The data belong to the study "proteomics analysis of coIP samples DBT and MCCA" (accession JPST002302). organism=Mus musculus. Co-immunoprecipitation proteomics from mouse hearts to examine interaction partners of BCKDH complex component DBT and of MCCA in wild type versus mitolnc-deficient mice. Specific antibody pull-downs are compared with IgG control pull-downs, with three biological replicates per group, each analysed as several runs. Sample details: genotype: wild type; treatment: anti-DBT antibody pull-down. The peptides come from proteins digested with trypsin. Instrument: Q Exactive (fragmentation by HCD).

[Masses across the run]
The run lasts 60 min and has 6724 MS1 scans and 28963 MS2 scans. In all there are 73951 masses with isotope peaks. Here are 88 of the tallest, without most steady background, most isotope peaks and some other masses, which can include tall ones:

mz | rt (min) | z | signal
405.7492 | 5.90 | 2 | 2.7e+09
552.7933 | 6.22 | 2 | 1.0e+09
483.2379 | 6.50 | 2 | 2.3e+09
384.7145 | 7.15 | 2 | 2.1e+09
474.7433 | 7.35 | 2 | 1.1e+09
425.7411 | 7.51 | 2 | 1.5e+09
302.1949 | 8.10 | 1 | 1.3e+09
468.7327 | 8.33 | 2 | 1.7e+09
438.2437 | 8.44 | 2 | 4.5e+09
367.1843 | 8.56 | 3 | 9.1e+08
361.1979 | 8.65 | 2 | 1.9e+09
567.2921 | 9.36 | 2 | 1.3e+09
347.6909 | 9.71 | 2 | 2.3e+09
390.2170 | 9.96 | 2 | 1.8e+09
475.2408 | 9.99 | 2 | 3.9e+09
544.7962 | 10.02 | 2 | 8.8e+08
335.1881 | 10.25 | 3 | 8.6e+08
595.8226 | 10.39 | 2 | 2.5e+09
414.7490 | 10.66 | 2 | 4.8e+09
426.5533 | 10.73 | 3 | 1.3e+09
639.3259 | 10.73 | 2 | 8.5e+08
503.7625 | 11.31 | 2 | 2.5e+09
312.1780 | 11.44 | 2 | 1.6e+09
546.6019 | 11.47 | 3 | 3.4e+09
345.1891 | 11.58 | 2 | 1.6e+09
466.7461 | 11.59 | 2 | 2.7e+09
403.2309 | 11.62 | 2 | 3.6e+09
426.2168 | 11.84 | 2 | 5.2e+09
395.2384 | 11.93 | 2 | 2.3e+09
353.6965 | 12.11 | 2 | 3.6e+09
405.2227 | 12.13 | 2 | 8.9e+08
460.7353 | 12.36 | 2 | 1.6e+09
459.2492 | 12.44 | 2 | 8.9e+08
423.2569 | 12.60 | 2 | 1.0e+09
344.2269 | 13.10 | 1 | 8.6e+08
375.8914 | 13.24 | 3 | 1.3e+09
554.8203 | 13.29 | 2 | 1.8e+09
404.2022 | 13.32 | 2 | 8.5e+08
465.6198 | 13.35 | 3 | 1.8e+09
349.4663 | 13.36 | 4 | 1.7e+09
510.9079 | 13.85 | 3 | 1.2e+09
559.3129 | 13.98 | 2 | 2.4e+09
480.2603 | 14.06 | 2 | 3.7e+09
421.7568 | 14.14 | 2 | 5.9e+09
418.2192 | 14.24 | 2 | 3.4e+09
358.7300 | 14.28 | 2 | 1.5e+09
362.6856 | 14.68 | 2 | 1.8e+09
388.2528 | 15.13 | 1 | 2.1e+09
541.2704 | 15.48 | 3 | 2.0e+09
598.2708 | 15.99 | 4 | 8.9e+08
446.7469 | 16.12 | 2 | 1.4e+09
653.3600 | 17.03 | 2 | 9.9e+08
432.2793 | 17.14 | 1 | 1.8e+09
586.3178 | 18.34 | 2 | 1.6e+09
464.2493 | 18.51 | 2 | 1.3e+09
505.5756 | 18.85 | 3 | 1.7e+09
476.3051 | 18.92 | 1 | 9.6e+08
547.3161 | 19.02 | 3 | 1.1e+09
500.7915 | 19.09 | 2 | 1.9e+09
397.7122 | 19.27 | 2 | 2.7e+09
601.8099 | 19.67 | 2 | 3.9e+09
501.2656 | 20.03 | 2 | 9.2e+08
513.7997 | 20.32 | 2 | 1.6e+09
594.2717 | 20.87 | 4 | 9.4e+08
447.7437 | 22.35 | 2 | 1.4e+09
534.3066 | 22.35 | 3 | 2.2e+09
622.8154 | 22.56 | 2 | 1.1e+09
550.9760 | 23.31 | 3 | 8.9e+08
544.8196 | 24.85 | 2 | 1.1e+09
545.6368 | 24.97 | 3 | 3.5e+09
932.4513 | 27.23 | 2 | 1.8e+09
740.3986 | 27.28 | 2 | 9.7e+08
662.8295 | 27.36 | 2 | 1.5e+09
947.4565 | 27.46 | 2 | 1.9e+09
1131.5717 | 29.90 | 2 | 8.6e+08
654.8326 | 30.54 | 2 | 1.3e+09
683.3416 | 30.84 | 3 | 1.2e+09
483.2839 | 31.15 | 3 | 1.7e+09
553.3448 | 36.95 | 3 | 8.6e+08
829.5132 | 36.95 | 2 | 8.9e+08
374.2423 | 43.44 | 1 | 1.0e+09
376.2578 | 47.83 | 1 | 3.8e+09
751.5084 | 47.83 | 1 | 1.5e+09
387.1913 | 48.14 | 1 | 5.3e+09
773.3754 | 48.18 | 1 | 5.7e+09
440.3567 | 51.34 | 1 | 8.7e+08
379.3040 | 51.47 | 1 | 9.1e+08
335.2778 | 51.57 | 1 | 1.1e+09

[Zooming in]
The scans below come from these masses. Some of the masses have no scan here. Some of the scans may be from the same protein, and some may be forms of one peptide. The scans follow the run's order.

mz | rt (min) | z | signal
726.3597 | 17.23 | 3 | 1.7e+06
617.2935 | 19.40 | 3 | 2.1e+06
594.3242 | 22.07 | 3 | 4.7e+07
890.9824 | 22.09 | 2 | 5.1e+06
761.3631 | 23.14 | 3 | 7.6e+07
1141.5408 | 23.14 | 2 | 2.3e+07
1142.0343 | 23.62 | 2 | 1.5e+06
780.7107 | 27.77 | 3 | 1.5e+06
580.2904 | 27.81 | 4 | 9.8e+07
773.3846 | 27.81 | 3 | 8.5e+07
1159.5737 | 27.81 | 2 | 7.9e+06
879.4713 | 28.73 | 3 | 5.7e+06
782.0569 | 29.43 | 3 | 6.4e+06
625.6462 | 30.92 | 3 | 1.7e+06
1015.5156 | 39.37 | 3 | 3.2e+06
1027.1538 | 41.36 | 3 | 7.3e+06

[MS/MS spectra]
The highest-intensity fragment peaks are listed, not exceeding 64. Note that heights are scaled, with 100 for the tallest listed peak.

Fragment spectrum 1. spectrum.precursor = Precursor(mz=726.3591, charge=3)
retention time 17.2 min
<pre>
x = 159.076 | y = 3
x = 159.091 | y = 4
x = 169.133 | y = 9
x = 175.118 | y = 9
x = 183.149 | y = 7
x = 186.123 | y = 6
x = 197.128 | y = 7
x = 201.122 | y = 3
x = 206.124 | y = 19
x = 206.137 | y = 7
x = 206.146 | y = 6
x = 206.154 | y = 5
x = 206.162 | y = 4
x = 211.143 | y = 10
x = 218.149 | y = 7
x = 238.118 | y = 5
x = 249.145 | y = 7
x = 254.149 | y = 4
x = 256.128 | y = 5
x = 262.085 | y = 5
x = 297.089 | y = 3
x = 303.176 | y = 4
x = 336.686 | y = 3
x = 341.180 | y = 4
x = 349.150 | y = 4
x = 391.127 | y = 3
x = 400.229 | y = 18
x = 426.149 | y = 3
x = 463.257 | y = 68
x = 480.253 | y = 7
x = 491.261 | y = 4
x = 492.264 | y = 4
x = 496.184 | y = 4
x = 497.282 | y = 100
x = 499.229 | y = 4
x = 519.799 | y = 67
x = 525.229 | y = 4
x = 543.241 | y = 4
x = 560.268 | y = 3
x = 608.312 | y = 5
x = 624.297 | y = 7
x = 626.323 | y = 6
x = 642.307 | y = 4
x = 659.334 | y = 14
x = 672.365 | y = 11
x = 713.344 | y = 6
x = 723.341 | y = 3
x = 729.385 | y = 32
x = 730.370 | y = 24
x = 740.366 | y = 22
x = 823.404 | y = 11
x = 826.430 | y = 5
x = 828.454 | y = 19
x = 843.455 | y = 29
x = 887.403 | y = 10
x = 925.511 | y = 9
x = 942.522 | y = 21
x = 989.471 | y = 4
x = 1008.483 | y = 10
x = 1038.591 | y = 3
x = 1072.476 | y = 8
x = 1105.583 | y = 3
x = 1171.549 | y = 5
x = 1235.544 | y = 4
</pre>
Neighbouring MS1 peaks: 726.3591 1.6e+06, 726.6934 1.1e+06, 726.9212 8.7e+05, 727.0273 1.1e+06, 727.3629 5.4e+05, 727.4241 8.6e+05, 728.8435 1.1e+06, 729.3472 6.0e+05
Annotation:
175.118 y1
249.145 y5(2+)
262.085 internal M(ox)N
303.176 y3
349.150 internal YGQ
391.127 internal M(ox)NE
400.229 y4
480.253 y5-NH3
496.184 internal YGQM(ox)
497.282 y5
499.229 y9-H2O(2+)
543.241 b5-NH3
560.268 b5
608.312 y6-H2O
626.323 y6
642.307 b6-NH3
659.334 b6
713.344 b7-NH3
723.341 y7-NH3
730.370 b7
740.366 y7
823.404 y8-CH4SO
826.430 b8-NH3
843.455 b8
887.403 y8
942.522 b9
1008.483 y10-CH4SO
1072.476 y10
1105.583 b10
1171.549 y11-CH4SO
1235.544 y11
Proposed peptides:
1. (cam)-DATSKVALVYGQM(ox)NEPPGAR | very low, 35%
2. DATSK(cam)VALVYGQM(ox)NEPPGAR | very low, 35%
3. other | very low, 30%

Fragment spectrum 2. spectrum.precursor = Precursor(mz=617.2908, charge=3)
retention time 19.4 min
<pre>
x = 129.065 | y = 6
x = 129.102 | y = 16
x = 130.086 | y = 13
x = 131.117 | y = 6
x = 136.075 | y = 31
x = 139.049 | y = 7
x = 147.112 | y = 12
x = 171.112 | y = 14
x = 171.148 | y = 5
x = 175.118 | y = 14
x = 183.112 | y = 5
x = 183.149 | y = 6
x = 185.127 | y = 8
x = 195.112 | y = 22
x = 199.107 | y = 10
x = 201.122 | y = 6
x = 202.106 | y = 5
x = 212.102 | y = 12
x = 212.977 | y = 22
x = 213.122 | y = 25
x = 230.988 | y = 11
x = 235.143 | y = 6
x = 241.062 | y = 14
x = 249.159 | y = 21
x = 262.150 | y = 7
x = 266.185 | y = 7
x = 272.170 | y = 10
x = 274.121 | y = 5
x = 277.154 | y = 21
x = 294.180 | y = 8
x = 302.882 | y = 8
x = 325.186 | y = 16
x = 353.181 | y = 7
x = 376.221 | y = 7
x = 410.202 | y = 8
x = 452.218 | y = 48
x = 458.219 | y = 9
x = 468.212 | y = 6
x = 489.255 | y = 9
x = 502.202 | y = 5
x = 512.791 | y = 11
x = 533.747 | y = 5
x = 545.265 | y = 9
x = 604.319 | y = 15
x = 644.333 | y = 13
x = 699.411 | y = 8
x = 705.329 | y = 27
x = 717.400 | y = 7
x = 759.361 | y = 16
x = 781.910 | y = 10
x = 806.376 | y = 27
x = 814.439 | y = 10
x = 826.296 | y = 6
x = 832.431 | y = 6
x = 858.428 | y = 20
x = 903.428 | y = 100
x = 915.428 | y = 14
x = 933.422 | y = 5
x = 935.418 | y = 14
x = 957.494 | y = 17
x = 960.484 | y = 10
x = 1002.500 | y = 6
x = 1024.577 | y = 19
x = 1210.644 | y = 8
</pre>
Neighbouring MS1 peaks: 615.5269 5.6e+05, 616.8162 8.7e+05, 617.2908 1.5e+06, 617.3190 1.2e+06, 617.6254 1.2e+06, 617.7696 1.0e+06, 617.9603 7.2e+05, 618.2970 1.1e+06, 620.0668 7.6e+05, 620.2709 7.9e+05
Annotation:
129.102 y1-H2O
130.086 y1-NH3
147.112 y1
512.791 y9(2+)
699.411 y6
814.439 y7
826.296 b7
1024.577 y9
Proposed peptides:
1. IM(ox)NVIGEPIDERGPIK, carrying an iron(III) ion in place of three protons (+52.911 Da) at an undetermined site | low, 40%
2. other | low, 60%

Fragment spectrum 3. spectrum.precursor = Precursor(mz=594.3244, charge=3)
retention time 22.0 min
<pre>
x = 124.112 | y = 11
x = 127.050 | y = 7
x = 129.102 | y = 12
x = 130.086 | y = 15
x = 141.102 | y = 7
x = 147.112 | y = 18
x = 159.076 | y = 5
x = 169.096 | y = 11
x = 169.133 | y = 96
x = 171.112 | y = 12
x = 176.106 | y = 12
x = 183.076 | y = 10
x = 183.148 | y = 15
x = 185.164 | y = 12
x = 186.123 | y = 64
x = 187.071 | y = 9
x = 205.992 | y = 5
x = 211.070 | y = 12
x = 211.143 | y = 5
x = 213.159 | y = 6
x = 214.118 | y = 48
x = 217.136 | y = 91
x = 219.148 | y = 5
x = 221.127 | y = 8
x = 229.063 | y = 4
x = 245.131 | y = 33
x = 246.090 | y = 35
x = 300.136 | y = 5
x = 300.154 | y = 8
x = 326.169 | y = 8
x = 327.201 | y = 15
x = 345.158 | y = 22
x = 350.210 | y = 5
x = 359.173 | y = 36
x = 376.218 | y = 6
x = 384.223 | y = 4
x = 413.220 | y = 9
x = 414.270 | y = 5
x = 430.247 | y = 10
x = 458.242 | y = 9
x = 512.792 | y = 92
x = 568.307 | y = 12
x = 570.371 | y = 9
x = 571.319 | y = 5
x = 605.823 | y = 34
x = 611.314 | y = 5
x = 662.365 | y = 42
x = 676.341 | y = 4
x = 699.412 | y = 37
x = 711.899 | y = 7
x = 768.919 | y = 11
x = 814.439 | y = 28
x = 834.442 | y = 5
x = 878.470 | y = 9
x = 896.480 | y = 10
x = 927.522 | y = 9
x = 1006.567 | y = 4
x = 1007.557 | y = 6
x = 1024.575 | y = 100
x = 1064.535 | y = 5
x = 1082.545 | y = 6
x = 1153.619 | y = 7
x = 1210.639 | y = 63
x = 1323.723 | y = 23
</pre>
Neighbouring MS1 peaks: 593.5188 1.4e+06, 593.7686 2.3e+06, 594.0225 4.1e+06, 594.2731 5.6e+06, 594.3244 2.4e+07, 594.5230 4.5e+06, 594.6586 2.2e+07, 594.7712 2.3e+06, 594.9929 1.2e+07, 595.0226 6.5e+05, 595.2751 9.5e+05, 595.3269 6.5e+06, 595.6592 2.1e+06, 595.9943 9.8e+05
Annotation:
129.102 y1-H2O
130.086 y1-NH3
147.112 y1
159.076 internal GE-CO
171.112 internal IG
183.148 internal PI-CO
185.164 internal VI-CO
186.123 internal NV-CO
187.071 internal GE
211.143 internal PI
213.159 internal VI
214.118 internal NV
217.136 a2
245.131 b2
246.090 internal MN
300.154 internal IGE
326.169 internal PID
327.201 internal NVI
345.158 internal MNV
350.210 y6(2+)
359.173 b3
384.223 internal NVIG
414.270 y4
430.247 a4
458.242 b4
512.792 y9(2+)
568.307 y10-H2O(2+)
570.371 y5
605.823 y11(2+)
611.314 b6-NH3
662.365 y12(2+)
699.412 y6
711.899 y13(2+)
768.919 y14(2+)
814.439 y7
834.442 y15(2+)
927.522 y8
1006.567 y9-H2O
1007.557 y9-NH3
1024.575 y9
1064.535 b10-H2O
1082.545 b10
1153.619 y10
1210.639 y11
1323.723 y12
Proposed peptides:
1. IMNVIGEPIDERGPIK | high, 99%

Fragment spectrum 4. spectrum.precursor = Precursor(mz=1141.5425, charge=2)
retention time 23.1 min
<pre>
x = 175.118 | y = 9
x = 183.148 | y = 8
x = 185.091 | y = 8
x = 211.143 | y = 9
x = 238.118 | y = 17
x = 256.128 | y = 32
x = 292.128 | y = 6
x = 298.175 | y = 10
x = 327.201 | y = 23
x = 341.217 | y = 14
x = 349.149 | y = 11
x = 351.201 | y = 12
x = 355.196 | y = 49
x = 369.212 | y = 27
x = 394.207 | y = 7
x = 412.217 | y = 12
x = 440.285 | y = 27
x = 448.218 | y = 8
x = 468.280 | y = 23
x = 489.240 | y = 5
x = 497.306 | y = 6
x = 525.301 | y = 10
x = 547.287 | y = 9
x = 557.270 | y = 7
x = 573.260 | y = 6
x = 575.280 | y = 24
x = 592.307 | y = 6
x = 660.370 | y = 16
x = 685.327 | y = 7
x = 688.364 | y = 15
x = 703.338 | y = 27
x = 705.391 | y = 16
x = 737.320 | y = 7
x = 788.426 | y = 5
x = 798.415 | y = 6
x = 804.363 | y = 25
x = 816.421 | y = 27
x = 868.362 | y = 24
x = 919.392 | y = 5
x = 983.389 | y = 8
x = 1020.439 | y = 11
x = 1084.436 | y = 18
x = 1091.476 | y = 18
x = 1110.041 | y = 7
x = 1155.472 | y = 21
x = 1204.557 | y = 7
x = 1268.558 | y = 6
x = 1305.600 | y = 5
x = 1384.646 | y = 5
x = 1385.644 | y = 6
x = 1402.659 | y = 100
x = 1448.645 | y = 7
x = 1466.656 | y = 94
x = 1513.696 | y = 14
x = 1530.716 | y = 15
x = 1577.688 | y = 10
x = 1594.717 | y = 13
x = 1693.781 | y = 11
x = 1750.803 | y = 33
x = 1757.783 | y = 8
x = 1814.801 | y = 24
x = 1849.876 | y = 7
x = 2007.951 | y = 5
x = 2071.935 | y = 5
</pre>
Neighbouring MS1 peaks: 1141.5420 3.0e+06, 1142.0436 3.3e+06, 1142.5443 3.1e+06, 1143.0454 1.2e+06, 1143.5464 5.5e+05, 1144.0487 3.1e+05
Annotation:
175.118 y1
183.148 a2
211.143 b2
238.118 internal PSA-H2O
256.128 internal PSA
298.175 b3
341.217 a4
349.149 internal GYQ
351.201 b4-H2O
355.196 internal PSAV
369.212 b4
412.217 internal PSAVG
440.285 a5
448.218 internal VGYQ
468.280 b5
497.306 a6
525.301 b6
575.280 internal PSAVGY
660.370 a7
688.364 b7
737.320 y6
788.426 a8
798.415 b8-H2O
804.363 y7-CH4SO
816.421 b8
868.362 y7
919.392 y8-CH4SO
983.389 y8
1020.439 y9-CH4SO
1084.436 y9
1091.476 y10-CH4SO
1155.472 y10
1204.557 y11-CH4SO
1268.558 y11
1305.600 y12-CH4SO
1402.659 y13-CH4SO
1448.645 y13-H2O
1466.656 y13
1530.716 y14-CH4SO
1577.688 y14-NH3
1594.717 y14
1693.781 y15-CH4SO
1750.803 y16-CH4SO
1757.783 y15
1814.801 y16
1849.876 y17-CH4SO
2071.935 y19
Proposed peptides:
1. IPSAVGYQPTLATDMGTM(ox)QER | fairly high, 95%

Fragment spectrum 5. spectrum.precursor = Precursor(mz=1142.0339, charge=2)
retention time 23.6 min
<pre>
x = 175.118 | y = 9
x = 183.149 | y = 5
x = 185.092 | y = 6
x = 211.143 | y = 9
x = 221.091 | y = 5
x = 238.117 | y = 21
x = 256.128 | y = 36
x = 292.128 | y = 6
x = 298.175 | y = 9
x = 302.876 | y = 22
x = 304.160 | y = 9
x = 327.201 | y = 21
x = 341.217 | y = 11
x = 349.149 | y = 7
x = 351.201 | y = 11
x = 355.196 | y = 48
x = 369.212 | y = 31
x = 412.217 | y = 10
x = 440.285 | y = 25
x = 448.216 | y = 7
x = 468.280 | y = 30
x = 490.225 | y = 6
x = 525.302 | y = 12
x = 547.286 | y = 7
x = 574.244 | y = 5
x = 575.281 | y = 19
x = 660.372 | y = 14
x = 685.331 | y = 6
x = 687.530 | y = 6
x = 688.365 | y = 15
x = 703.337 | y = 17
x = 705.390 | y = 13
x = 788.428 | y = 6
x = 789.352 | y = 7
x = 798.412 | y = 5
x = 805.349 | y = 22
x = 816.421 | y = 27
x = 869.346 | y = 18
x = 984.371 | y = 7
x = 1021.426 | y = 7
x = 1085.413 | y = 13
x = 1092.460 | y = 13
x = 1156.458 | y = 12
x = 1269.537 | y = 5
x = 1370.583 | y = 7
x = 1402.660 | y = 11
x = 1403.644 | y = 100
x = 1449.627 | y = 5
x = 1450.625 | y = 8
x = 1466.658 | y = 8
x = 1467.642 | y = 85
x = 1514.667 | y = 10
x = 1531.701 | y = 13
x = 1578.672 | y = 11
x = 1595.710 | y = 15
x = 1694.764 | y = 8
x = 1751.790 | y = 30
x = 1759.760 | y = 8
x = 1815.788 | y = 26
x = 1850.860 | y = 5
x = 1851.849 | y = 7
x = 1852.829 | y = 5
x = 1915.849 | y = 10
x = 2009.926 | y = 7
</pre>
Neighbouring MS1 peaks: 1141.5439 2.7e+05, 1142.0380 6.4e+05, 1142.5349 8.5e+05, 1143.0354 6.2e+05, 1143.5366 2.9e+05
Annotation:
175.118 y1
183.149 a2
185.092 internal PS
211.143 b2
221.091 internal GY
238.117 internal PSA-H2O
256.128 internal PSA
292.128 internal YQ
298.175 b3
304.160 y2
341.217 a4
349.149 internal GYQ
351.201 b4-H2O
355.196 internal PSAV
369.212 b4
412.217 internal PSAVG
440.285 a5
448.216 internal VGYQ
468.280 b5
490.225 internal YQPT
525.302 b6
575.281 internal PSAVGY
660.372 a7
688.365 b7
788.428 a8
789.352 y14-H2O(2+)
798.412 b8-H2O
805.349 y7-CH4SO
816.421 b8
869.346 y7
984.371 y8
1021.426 y9-CH4SO
1085.413 y9
1092.460 y10-CH4SO
1156.458 y10
1269.537 y11
1370.583 y12
1403.644 y13-CH4SO
1449.627 y13-H2O
1450.625 y13-NH3
1467.642 y13
1531.701 y14-CH4SO
1578.672 y14-NH3
1595.710 y14
1694.764 y15-CH4SO
1751.790 y16-CH4SO
1815.788 y16
1850.860 b18
1851.849 b18 13C
Proposed peptides:
1. IPSAVGYQPTLATDM(ox)GTMQ(deam)ER | low, 50%
2. IPSAVGYQPTLATDMGTM(ox)Q(deam)ER | low, 45%

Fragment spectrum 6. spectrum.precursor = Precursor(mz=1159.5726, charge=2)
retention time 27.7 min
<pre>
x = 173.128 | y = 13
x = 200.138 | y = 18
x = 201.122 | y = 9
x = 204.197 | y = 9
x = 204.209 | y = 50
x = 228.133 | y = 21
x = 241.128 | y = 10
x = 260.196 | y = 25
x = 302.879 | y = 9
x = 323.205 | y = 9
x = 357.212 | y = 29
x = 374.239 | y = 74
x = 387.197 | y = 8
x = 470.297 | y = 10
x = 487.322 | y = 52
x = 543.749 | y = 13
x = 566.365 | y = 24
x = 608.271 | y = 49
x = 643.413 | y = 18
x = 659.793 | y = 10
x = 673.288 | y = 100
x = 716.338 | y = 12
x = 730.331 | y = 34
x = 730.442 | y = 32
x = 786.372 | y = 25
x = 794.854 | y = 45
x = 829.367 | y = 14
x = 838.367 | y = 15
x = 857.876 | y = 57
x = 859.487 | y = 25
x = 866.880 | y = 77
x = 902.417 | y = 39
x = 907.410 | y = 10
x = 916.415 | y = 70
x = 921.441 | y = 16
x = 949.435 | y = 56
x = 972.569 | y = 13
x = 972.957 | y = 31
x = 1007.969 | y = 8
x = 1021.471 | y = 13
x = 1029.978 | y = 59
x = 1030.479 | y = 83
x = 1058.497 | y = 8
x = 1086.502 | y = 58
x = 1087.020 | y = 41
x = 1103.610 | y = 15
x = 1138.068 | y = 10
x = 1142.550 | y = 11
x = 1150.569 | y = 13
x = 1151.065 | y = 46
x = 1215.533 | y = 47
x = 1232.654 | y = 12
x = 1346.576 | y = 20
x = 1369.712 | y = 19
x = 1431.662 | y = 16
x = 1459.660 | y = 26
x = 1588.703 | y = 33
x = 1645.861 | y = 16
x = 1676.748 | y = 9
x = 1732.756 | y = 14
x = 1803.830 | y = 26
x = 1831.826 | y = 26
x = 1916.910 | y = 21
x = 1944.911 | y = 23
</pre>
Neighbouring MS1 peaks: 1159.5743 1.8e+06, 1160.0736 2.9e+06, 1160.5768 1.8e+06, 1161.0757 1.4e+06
Annotation:
200.138 internal IN-CO
228.133 internal IN
241.128 b2-NH3
260.196 y2
357.212 y3-NH3
374.239 y3
387.197 b3
470.297 y4-NH3
487.322 y4
608.271 b10(2+)
643.413 y6
673.288 b6
730.331 b12(2+)
730.442 y7
786.372 b7
794.854 b13(2+)
829.367 b14-H2O(2+)
838.367 b14(2+)
857.876 b15-H2O(2+)
859.487 y8
866.880 b15(2+)
907.410 b16-H2O(2+)
916.415 b16(2+)
921.441 a8
949.435 b8
972.569 y9
972.957 b17(2+)
1021.471 b18-NH3(2+)
1029.978 b18(2+)
1030.479 b18(2+) 13C
1058.497 a9
1086.502 b9
1103.610 y10
1150.569 p-H2O(2+)
1151.065 p-NH3(2+)
1215.533 b10
1232.654 y11
1346.576 b11
1369.712 y12
1431.662 a12
1459.660 b12
1588.703 b13
1645.861 y14
1732.756 b15
1803.830 a16
1831.826 b16
1916.910 a17
1944.911 b17
Proposed peptides:
1. TREGNDLYHEMIESGVINLK | high, 99%

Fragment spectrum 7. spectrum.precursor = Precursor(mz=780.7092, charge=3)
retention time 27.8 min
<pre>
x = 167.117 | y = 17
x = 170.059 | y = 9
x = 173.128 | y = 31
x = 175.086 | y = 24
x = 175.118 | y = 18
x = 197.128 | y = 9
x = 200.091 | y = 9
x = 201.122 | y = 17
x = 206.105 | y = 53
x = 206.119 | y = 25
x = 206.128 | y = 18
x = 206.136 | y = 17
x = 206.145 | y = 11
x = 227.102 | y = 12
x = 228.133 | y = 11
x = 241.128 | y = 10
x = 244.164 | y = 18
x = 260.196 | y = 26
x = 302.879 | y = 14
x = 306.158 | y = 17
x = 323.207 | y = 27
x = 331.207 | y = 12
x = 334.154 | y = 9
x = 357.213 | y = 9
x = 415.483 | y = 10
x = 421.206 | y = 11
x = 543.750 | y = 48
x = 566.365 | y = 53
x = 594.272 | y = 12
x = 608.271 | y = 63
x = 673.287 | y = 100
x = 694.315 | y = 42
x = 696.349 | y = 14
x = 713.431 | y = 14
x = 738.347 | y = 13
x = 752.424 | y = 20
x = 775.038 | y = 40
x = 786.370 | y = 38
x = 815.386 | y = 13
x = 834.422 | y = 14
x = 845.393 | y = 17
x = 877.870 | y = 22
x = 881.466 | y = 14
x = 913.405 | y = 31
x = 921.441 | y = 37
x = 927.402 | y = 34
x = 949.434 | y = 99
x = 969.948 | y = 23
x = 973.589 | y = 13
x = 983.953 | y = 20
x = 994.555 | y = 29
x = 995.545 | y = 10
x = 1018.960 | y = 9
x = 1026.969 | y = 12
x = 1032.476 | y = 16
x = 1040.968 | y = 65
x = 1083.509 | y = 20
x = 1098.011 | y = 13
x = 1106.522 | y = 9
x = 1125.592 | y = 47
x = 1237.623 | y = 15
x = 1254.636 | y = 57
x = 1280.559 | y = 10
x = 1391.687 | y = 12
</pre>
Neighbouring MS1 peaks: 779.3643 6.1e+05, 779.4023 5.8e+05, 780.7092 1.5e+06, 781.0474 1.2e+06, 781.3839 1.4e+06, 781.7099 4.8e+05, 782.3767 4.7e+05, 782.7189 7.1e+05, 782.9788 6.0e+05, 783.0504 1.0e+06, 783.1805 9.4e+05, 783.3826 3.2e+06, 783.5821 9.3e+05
Relative to scan 6, the neutral mass is about 21.98 Da heavier. Recurring here: scan 6's b6, b7, b8, b10(2+) and y2. Moved by the same mass, divided by the ion's charge: that scan's b15(2+) to 877.870, b16(2+) to 927.402, b17(2+) to 983.953, b18(2+) to 1040.968, y8 to 881.466.
Annotation:
228.133 internal IN
241.128 b2-NH3
244.164 y4(2+)
260.196 y2
357.213 y3-NH3
543.750 b9(2+)
608.271 b10(2+)
673.287 b6
696.349 y12(2+)
775.038 p-NH3(3+)
786.370 b7
834.422 y14(2+)
877.870 b15(2+)
881.466 y8
921.441 a8
927.402 b16(2+)
949.434 b8
983.953 b17(2+)
994.555 y9
1040.968 b18(2+)
1125.592 y10
1254.636 y11
1391.687 y12
Proposed peptides:
1. TREGNDLYHEMIESGVINLK plus a sodium ion in place of a proton (+21.982 Da), site not determined | fairly high, 90%

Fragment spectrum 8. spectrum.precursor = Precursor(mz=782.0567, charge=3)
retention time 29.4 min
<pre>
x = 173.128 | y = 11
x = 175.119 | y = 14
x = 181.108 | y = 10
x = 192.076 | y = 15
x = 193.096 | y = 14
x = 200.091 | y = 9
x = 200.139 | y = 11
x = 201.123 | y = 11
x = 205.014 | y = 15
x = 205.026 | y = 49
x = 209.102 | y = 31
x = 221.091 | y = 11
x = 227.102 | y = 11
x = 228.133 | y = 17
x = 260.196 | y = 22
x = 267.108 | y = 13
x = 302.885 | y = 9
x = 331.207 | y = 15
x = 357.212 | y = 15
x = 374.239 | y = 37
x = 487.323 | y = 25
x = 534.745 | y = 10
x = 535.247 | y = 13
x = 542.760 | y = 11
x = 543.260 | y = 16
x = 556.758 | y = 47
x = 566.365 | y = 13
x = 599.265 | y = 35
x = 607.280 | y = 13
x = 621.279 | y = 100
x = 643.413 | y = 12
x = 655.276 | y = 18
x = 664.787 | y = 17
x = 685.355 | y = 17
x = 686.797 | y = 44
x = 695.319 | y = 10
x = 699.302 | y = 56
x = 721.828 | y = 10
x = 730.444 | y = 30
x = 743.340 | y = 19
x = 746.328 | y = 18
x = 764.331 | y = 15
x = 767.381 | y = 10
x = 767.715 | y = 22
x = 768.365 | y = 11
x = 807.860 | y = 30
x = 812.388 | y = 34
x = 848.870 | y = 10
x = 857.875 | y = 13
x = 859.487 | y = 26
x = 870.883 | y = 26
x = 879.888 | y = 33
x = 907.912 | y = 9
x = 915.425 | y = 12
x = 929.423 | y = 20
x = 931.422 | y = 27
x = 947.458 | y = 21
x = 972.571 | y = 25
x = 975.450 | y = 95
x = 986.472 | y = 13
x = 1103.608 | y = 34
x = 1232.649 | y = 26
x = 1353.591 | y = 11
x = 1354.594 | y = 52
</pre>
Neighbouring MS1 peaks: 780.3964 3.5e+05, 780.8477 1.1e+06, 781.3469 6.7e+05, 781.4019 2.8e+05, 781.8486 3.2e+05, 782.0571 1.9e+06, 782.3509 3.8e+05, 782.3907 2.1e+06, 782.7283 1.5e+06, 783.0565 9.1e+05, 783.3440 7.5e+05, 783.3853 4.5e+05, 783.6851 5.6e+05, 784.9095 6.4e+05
Annotation:
200.139 internal IN-CO
228.133 internal IN
260.196 y2
267.108 internal HE
357.212 y3-NH3
374.239 y3
487.323 y4
556.758 b9(2+)
621.279 b10(2+)
643.413 y6
685.355 y12(2+)
686.797 b11(2+)
699.302 b6
730.444 y7
743.340 b12(2+)
807.860 b13(2+)
812.388 b7
859.487 y8
870.883 b15-H2O(2+)
879.888 b15(2+)
929.423 b16(2+)
947.458 a8
972.571 y9
975.450 b8
1103.608 y10
1232.649 y11
Proposed peptides:
1. (+26)-TREGNDLYHEMIESGVINLK | very low, 35%
2. other | medium, 65%

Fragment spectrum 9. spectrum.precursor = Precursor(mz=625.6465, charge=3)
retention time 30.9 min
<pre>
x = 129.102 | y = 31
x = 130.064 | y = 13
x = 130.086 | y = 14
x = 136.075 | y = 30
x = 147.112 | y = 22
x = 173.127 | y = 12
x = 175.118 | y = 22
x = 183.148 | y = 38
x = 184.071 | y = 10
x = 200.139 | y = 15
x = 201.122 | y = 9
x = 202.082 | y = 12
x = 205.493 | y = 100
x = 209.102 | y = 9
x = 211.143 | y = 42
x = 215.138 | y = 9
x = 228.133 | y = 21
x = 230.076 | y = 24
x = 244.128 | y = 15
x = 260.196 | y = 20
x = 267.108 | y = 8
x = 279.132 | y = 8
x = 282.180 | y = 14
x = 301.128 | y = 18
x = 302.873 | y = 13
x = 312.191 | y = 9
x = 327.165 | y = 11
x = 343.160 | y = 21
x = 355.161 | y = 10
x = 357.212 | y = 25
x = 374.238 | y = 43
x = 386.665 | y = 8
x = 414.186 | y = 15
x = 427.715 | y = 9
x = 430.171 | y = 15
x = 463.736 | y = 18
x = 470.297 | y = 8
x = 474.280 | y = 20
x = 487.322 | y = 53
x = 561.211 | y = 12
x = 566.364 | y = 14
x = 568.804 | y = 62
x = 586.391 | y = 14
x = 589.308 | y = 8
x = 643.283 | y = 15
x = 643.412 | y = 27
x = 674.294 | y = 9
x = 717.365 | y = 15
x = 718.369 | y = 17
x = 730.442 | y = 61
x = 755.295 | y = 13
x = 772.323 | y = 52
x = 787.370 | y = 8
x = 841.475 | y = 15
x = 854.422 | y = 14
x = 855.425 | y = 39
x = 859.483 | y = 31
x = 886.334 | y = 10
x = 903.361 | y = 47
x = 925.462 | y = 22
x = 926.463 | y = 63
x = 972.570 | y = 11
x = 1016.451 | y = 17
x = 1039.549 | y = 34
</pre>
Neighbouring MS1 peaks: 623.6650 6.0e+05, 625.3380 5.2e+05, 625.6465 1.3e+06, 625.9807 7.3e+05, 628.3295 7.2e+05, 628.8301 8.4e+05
Against scan 6, this peptide measures about 443.21 Da lighter. The peaks in common include that scan's y2, y3, y4, y6, y7, y8 and y9. Shifted by that mass, divided by the ion's charge: that scan's b6 to 230.076 (b2 here), b7 to 343.160 (b3 here), b9 to 643.283 (b5 here), b10 to 772.323 (b6 here), b10(2+) to 386.665 (b6(2+) here).
Annotation:
129.102 y1-H2O
130.086 y1-NH3
136.075 Imm-Y
147.112 y1
200.139 internal IN-CO
202.082 a2
228.133 internal IN
230.076 b2
244.128 internal SGV
260.196 y2
267.108 internal HE
301.128 internal YH
343.160 b3
357.212 y3-NH3
374.238 y3
386.665 b6(2+)
430.171 internal YHE
470.297 y4-NH3
487.322 y4
561.211 internal YHEM
586.391 y5
643.283 b5
643.412 y6
730.442 y7
755.295 b6-NH3
772.323 b6
841.475 y8-H2O
859.483 y8
886.334 b7-NH3
903.361 b7
972.570 y9
1016.451 b8
Proposed peptides:
1. NDLYHEMIESGVINLK | high, 99%

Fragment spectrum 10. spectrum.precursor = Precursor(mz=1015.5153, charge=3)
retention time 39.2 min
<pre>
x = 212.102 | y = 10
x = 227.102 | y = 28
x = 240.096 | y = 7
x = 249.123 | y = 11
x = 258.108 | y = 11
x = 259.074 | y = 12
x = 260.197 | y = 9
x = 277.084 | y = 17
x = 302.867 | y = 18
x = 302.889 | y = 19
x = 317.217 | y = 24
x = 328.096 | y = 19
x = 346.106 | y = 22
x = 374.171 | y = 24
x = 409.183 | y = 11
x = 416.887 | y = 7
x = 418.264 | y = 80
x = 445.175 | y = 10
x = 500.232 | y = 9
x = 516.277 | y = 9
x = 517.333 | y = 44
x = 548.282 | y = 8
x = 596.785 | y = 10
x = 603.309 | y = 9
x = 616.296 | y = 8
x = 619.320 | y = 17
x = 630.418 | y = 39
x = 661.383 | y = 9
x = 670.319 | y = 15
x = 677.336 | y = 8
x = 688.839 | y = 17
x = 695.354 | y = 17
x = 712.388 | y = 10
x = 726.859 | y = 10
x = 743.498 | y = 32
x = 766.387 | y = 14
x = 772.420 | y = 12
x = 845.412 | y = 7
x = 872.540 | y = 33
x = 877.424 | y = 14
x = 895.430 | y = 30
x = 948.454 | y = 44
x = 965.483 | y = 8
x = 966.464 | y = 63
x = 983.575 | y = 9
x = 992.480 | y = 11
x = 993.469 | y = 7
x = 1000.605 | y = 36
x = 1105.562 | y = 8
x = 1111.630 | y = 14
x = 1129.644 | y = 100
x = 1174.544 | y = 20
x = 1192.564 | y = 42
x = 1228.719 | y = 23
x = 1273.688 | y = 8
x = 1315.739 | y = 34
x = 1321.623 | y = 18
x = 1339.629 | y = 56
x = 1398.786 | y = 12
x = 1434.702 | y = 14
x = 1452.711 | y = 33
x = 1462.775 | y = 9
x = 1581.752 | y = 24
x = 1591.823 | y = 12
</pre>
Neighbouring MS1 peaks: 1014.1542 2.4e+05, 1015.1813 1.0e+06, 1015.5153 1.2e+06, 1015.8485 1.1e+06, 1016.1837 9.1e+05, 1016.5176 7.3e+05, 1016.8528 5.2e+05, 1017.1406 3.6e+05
Annotation:
227.102 internal PE
240.096 internal EQ-H2O
249.123 a2
258.108 internal EQ
259.074 internal EM(ox)-H2O
260.197 y2
277.084 internal EM(ox)
317.217 y3
374.171 internal PEF
409.183 internal HAEA
418.264 y4
500.232 internal EQEI
517.333 y5
548.282 internal PIHAE
596.785 b11(2+)
616.296 internal PEFIE
619.320 internal PIHAEA
630.418 y6
670.319 b12(2+)
677.336 b6-H2O
695.354 b6
726.859 b13(2+)
743.498 y7
766.387 b7
872.540 y8
877.424 b8-H2O
895.430 b8
948.454 b9-H2O
966.464 b9
983.575 y9-NH3
1000.605 y9
1111.630 y10-H2O
1129.644 y10
1174.544 b11-H2O
1192.564 b11
1228.719 y11
1315.739 y12
1321.623 b12-H2O
1339.629 b12
1398.786 y13-CH4SO
1434.702 b13-H2O
1452.711 b13
1462.775 y13
1581.752 b14
1591.823 y14
Proposed peptides:
1. Q(deam)FAPIHAEAPEFIEM(ox)SVEQEILVTGIK as its M+1 isotope | fairly high, 90%

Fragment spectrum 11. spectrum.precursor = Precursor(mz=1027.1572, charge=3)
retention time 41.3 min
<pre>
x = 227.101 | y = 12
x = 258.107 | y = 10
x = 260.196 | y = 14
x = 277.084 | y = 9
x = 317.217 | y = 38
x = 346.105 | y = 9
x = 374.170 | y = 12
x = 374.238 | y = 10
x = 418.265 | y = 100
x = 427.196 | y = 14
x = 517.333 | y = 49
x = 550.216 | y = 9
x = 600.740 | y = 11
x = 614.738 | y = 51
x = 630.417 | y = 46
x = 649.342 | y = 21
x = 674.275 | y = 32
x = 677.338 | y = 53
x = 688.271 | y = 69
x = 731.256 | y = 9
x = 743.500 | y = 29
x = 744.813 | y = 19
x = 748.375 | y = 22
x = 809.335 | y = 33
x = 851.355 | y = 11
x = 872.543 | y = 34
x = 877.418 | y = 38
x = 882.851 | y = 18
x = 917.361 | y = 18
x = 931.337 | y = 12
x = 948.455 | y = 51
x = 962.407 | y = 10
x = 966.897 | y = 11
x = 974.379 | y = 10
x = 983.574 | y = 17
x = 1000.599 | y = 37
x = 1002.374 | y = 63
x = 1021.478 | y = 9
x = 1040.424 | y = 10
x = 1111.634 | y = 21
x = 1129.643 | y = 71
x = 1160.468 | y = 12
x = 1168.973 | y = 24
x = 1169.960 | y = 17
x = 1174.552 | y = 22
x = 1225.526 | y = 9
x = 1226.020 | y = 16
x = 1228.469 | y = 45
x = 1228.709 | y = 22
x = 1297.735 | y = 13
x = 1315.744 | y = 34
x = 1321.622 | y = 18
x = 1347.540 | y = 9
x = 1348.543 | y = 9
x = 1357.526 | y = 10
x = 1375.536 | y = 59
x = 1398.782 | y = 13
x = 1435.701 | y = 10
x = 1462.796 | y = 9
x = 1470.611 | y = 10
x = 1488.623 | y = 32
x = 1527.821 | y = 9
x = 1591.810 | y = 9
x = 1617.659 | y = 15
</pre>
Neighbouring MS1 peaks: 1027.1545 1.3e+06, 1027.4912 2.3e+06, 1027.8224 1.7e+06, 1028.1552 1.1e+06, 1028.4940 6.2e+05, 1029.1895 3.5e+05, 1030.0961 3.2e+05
Annotation:
227.101 internal PE
258.107 internal EQ
260.196 y2
317.217 y3
374.170 internal PEF
418.265 y4
427.196 b4-NH3
517.333 y5
630.417 y6
677.338 b6-NH3
743.500 y7
748.375 b7-NH3
872.543 y8
983.574 y9-NH3
1000.599 y9
1021.478 p-NH3(3+)
1111.634 y10-H2O
1129.643 y10
1160.468 b20-NH3(2+)
1225.526 b21(2+)
1226.020 b21(2+) 13C
1228.709 y11
1297.735 y12-H2O
1315.744 y12
Proposed peptides:
1. QFAPIHAEAPEFIEMSVEQEILVTGIK, carrying an iron(III) ion in place of three protons (+52.911 Da) at an undetermined site | low, 40%
2. other | low, 60%

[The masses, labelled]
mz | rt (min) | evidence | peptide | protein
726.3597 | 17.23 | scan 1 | (cam)-DATSKVALVYGQM(ox)NEPPGAR (only a guess) | Atp5f1b, if the peptide is right
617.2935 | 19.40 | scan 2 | IM(ox)NVIGEPIDERGPIK, carrying an iron(III) ion in place of three protons (+52.911 Da) at an undetermined site (only a guess) | Atp5f1b, if the peptide is right
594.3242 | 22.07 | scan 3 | IMNVIGEPIDERGPIK | Atp5f1b
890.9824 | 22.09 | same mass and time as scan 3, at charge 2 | IMNVIGEPIDERGPIK | Atp5f1b
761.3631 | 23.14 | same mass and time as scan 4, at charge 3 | IPSAVGYQPTLATDMGTM(ox)QER | Atp5f1b
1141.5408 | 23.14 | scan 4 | IPSAVGYQPTLATDMGTM(ox)QER | Atp5f1b
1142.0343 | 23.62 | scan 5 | IPSAVGYQPTLATDM(ox)GTMQ(deam)ER (site uncertain) | Atp5f1b
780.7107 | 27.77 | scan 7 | TREGNDLYHEMIESGVINLK with a sodium ion in place of a proton (+21.982 Da) (unlocalised) | Atp5f1b
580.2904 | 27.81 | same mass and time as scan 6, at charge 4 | TREGNDLYHEMIESGVINLK | Atp5f1b
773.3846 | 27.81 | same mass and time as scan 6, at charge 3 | TREGNDLYHEMIESGVINLK | Atp5f1b
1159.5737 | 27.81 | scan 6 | TREGNDLYHEMIESGVINLK | Atp5f1b
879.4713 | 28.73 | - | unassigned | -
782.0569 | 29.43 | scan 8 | (+26)-TREGNDLYHEMIESGVINLK (only a guess) | Atp5f1b, if the peptide is right
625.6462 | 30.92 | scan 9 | NDLYHEMIESGVINLK | Atp5f1b
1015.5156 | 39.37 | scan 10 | Q(deam)FAPIHAEAPEFIEM(ox)SVEQEILVTGIK as its M+1 isotope | Atp5f1b
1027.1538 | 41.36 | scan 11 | QFAPIHAEAPEFIEMSVEQEILVTGIK, carrying an iron(III) ion in place of three protons (+52.911 Da) at an undetermined site (only a guess) | Atp5f1b, if the peptide is right

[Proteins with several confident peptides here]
- Scans 3, 4, 5, 6, 7, 9 and 10: 5 peptides of ATP synthase F(1) complex catalytic subunit beta, mitochondrial (Atp5f1b, P56480). These scans cover residues 144-159, 162-188, 240-259 and 325-345 of its 529 residues. Scans 1, 2, 8 and 11 may belong here too.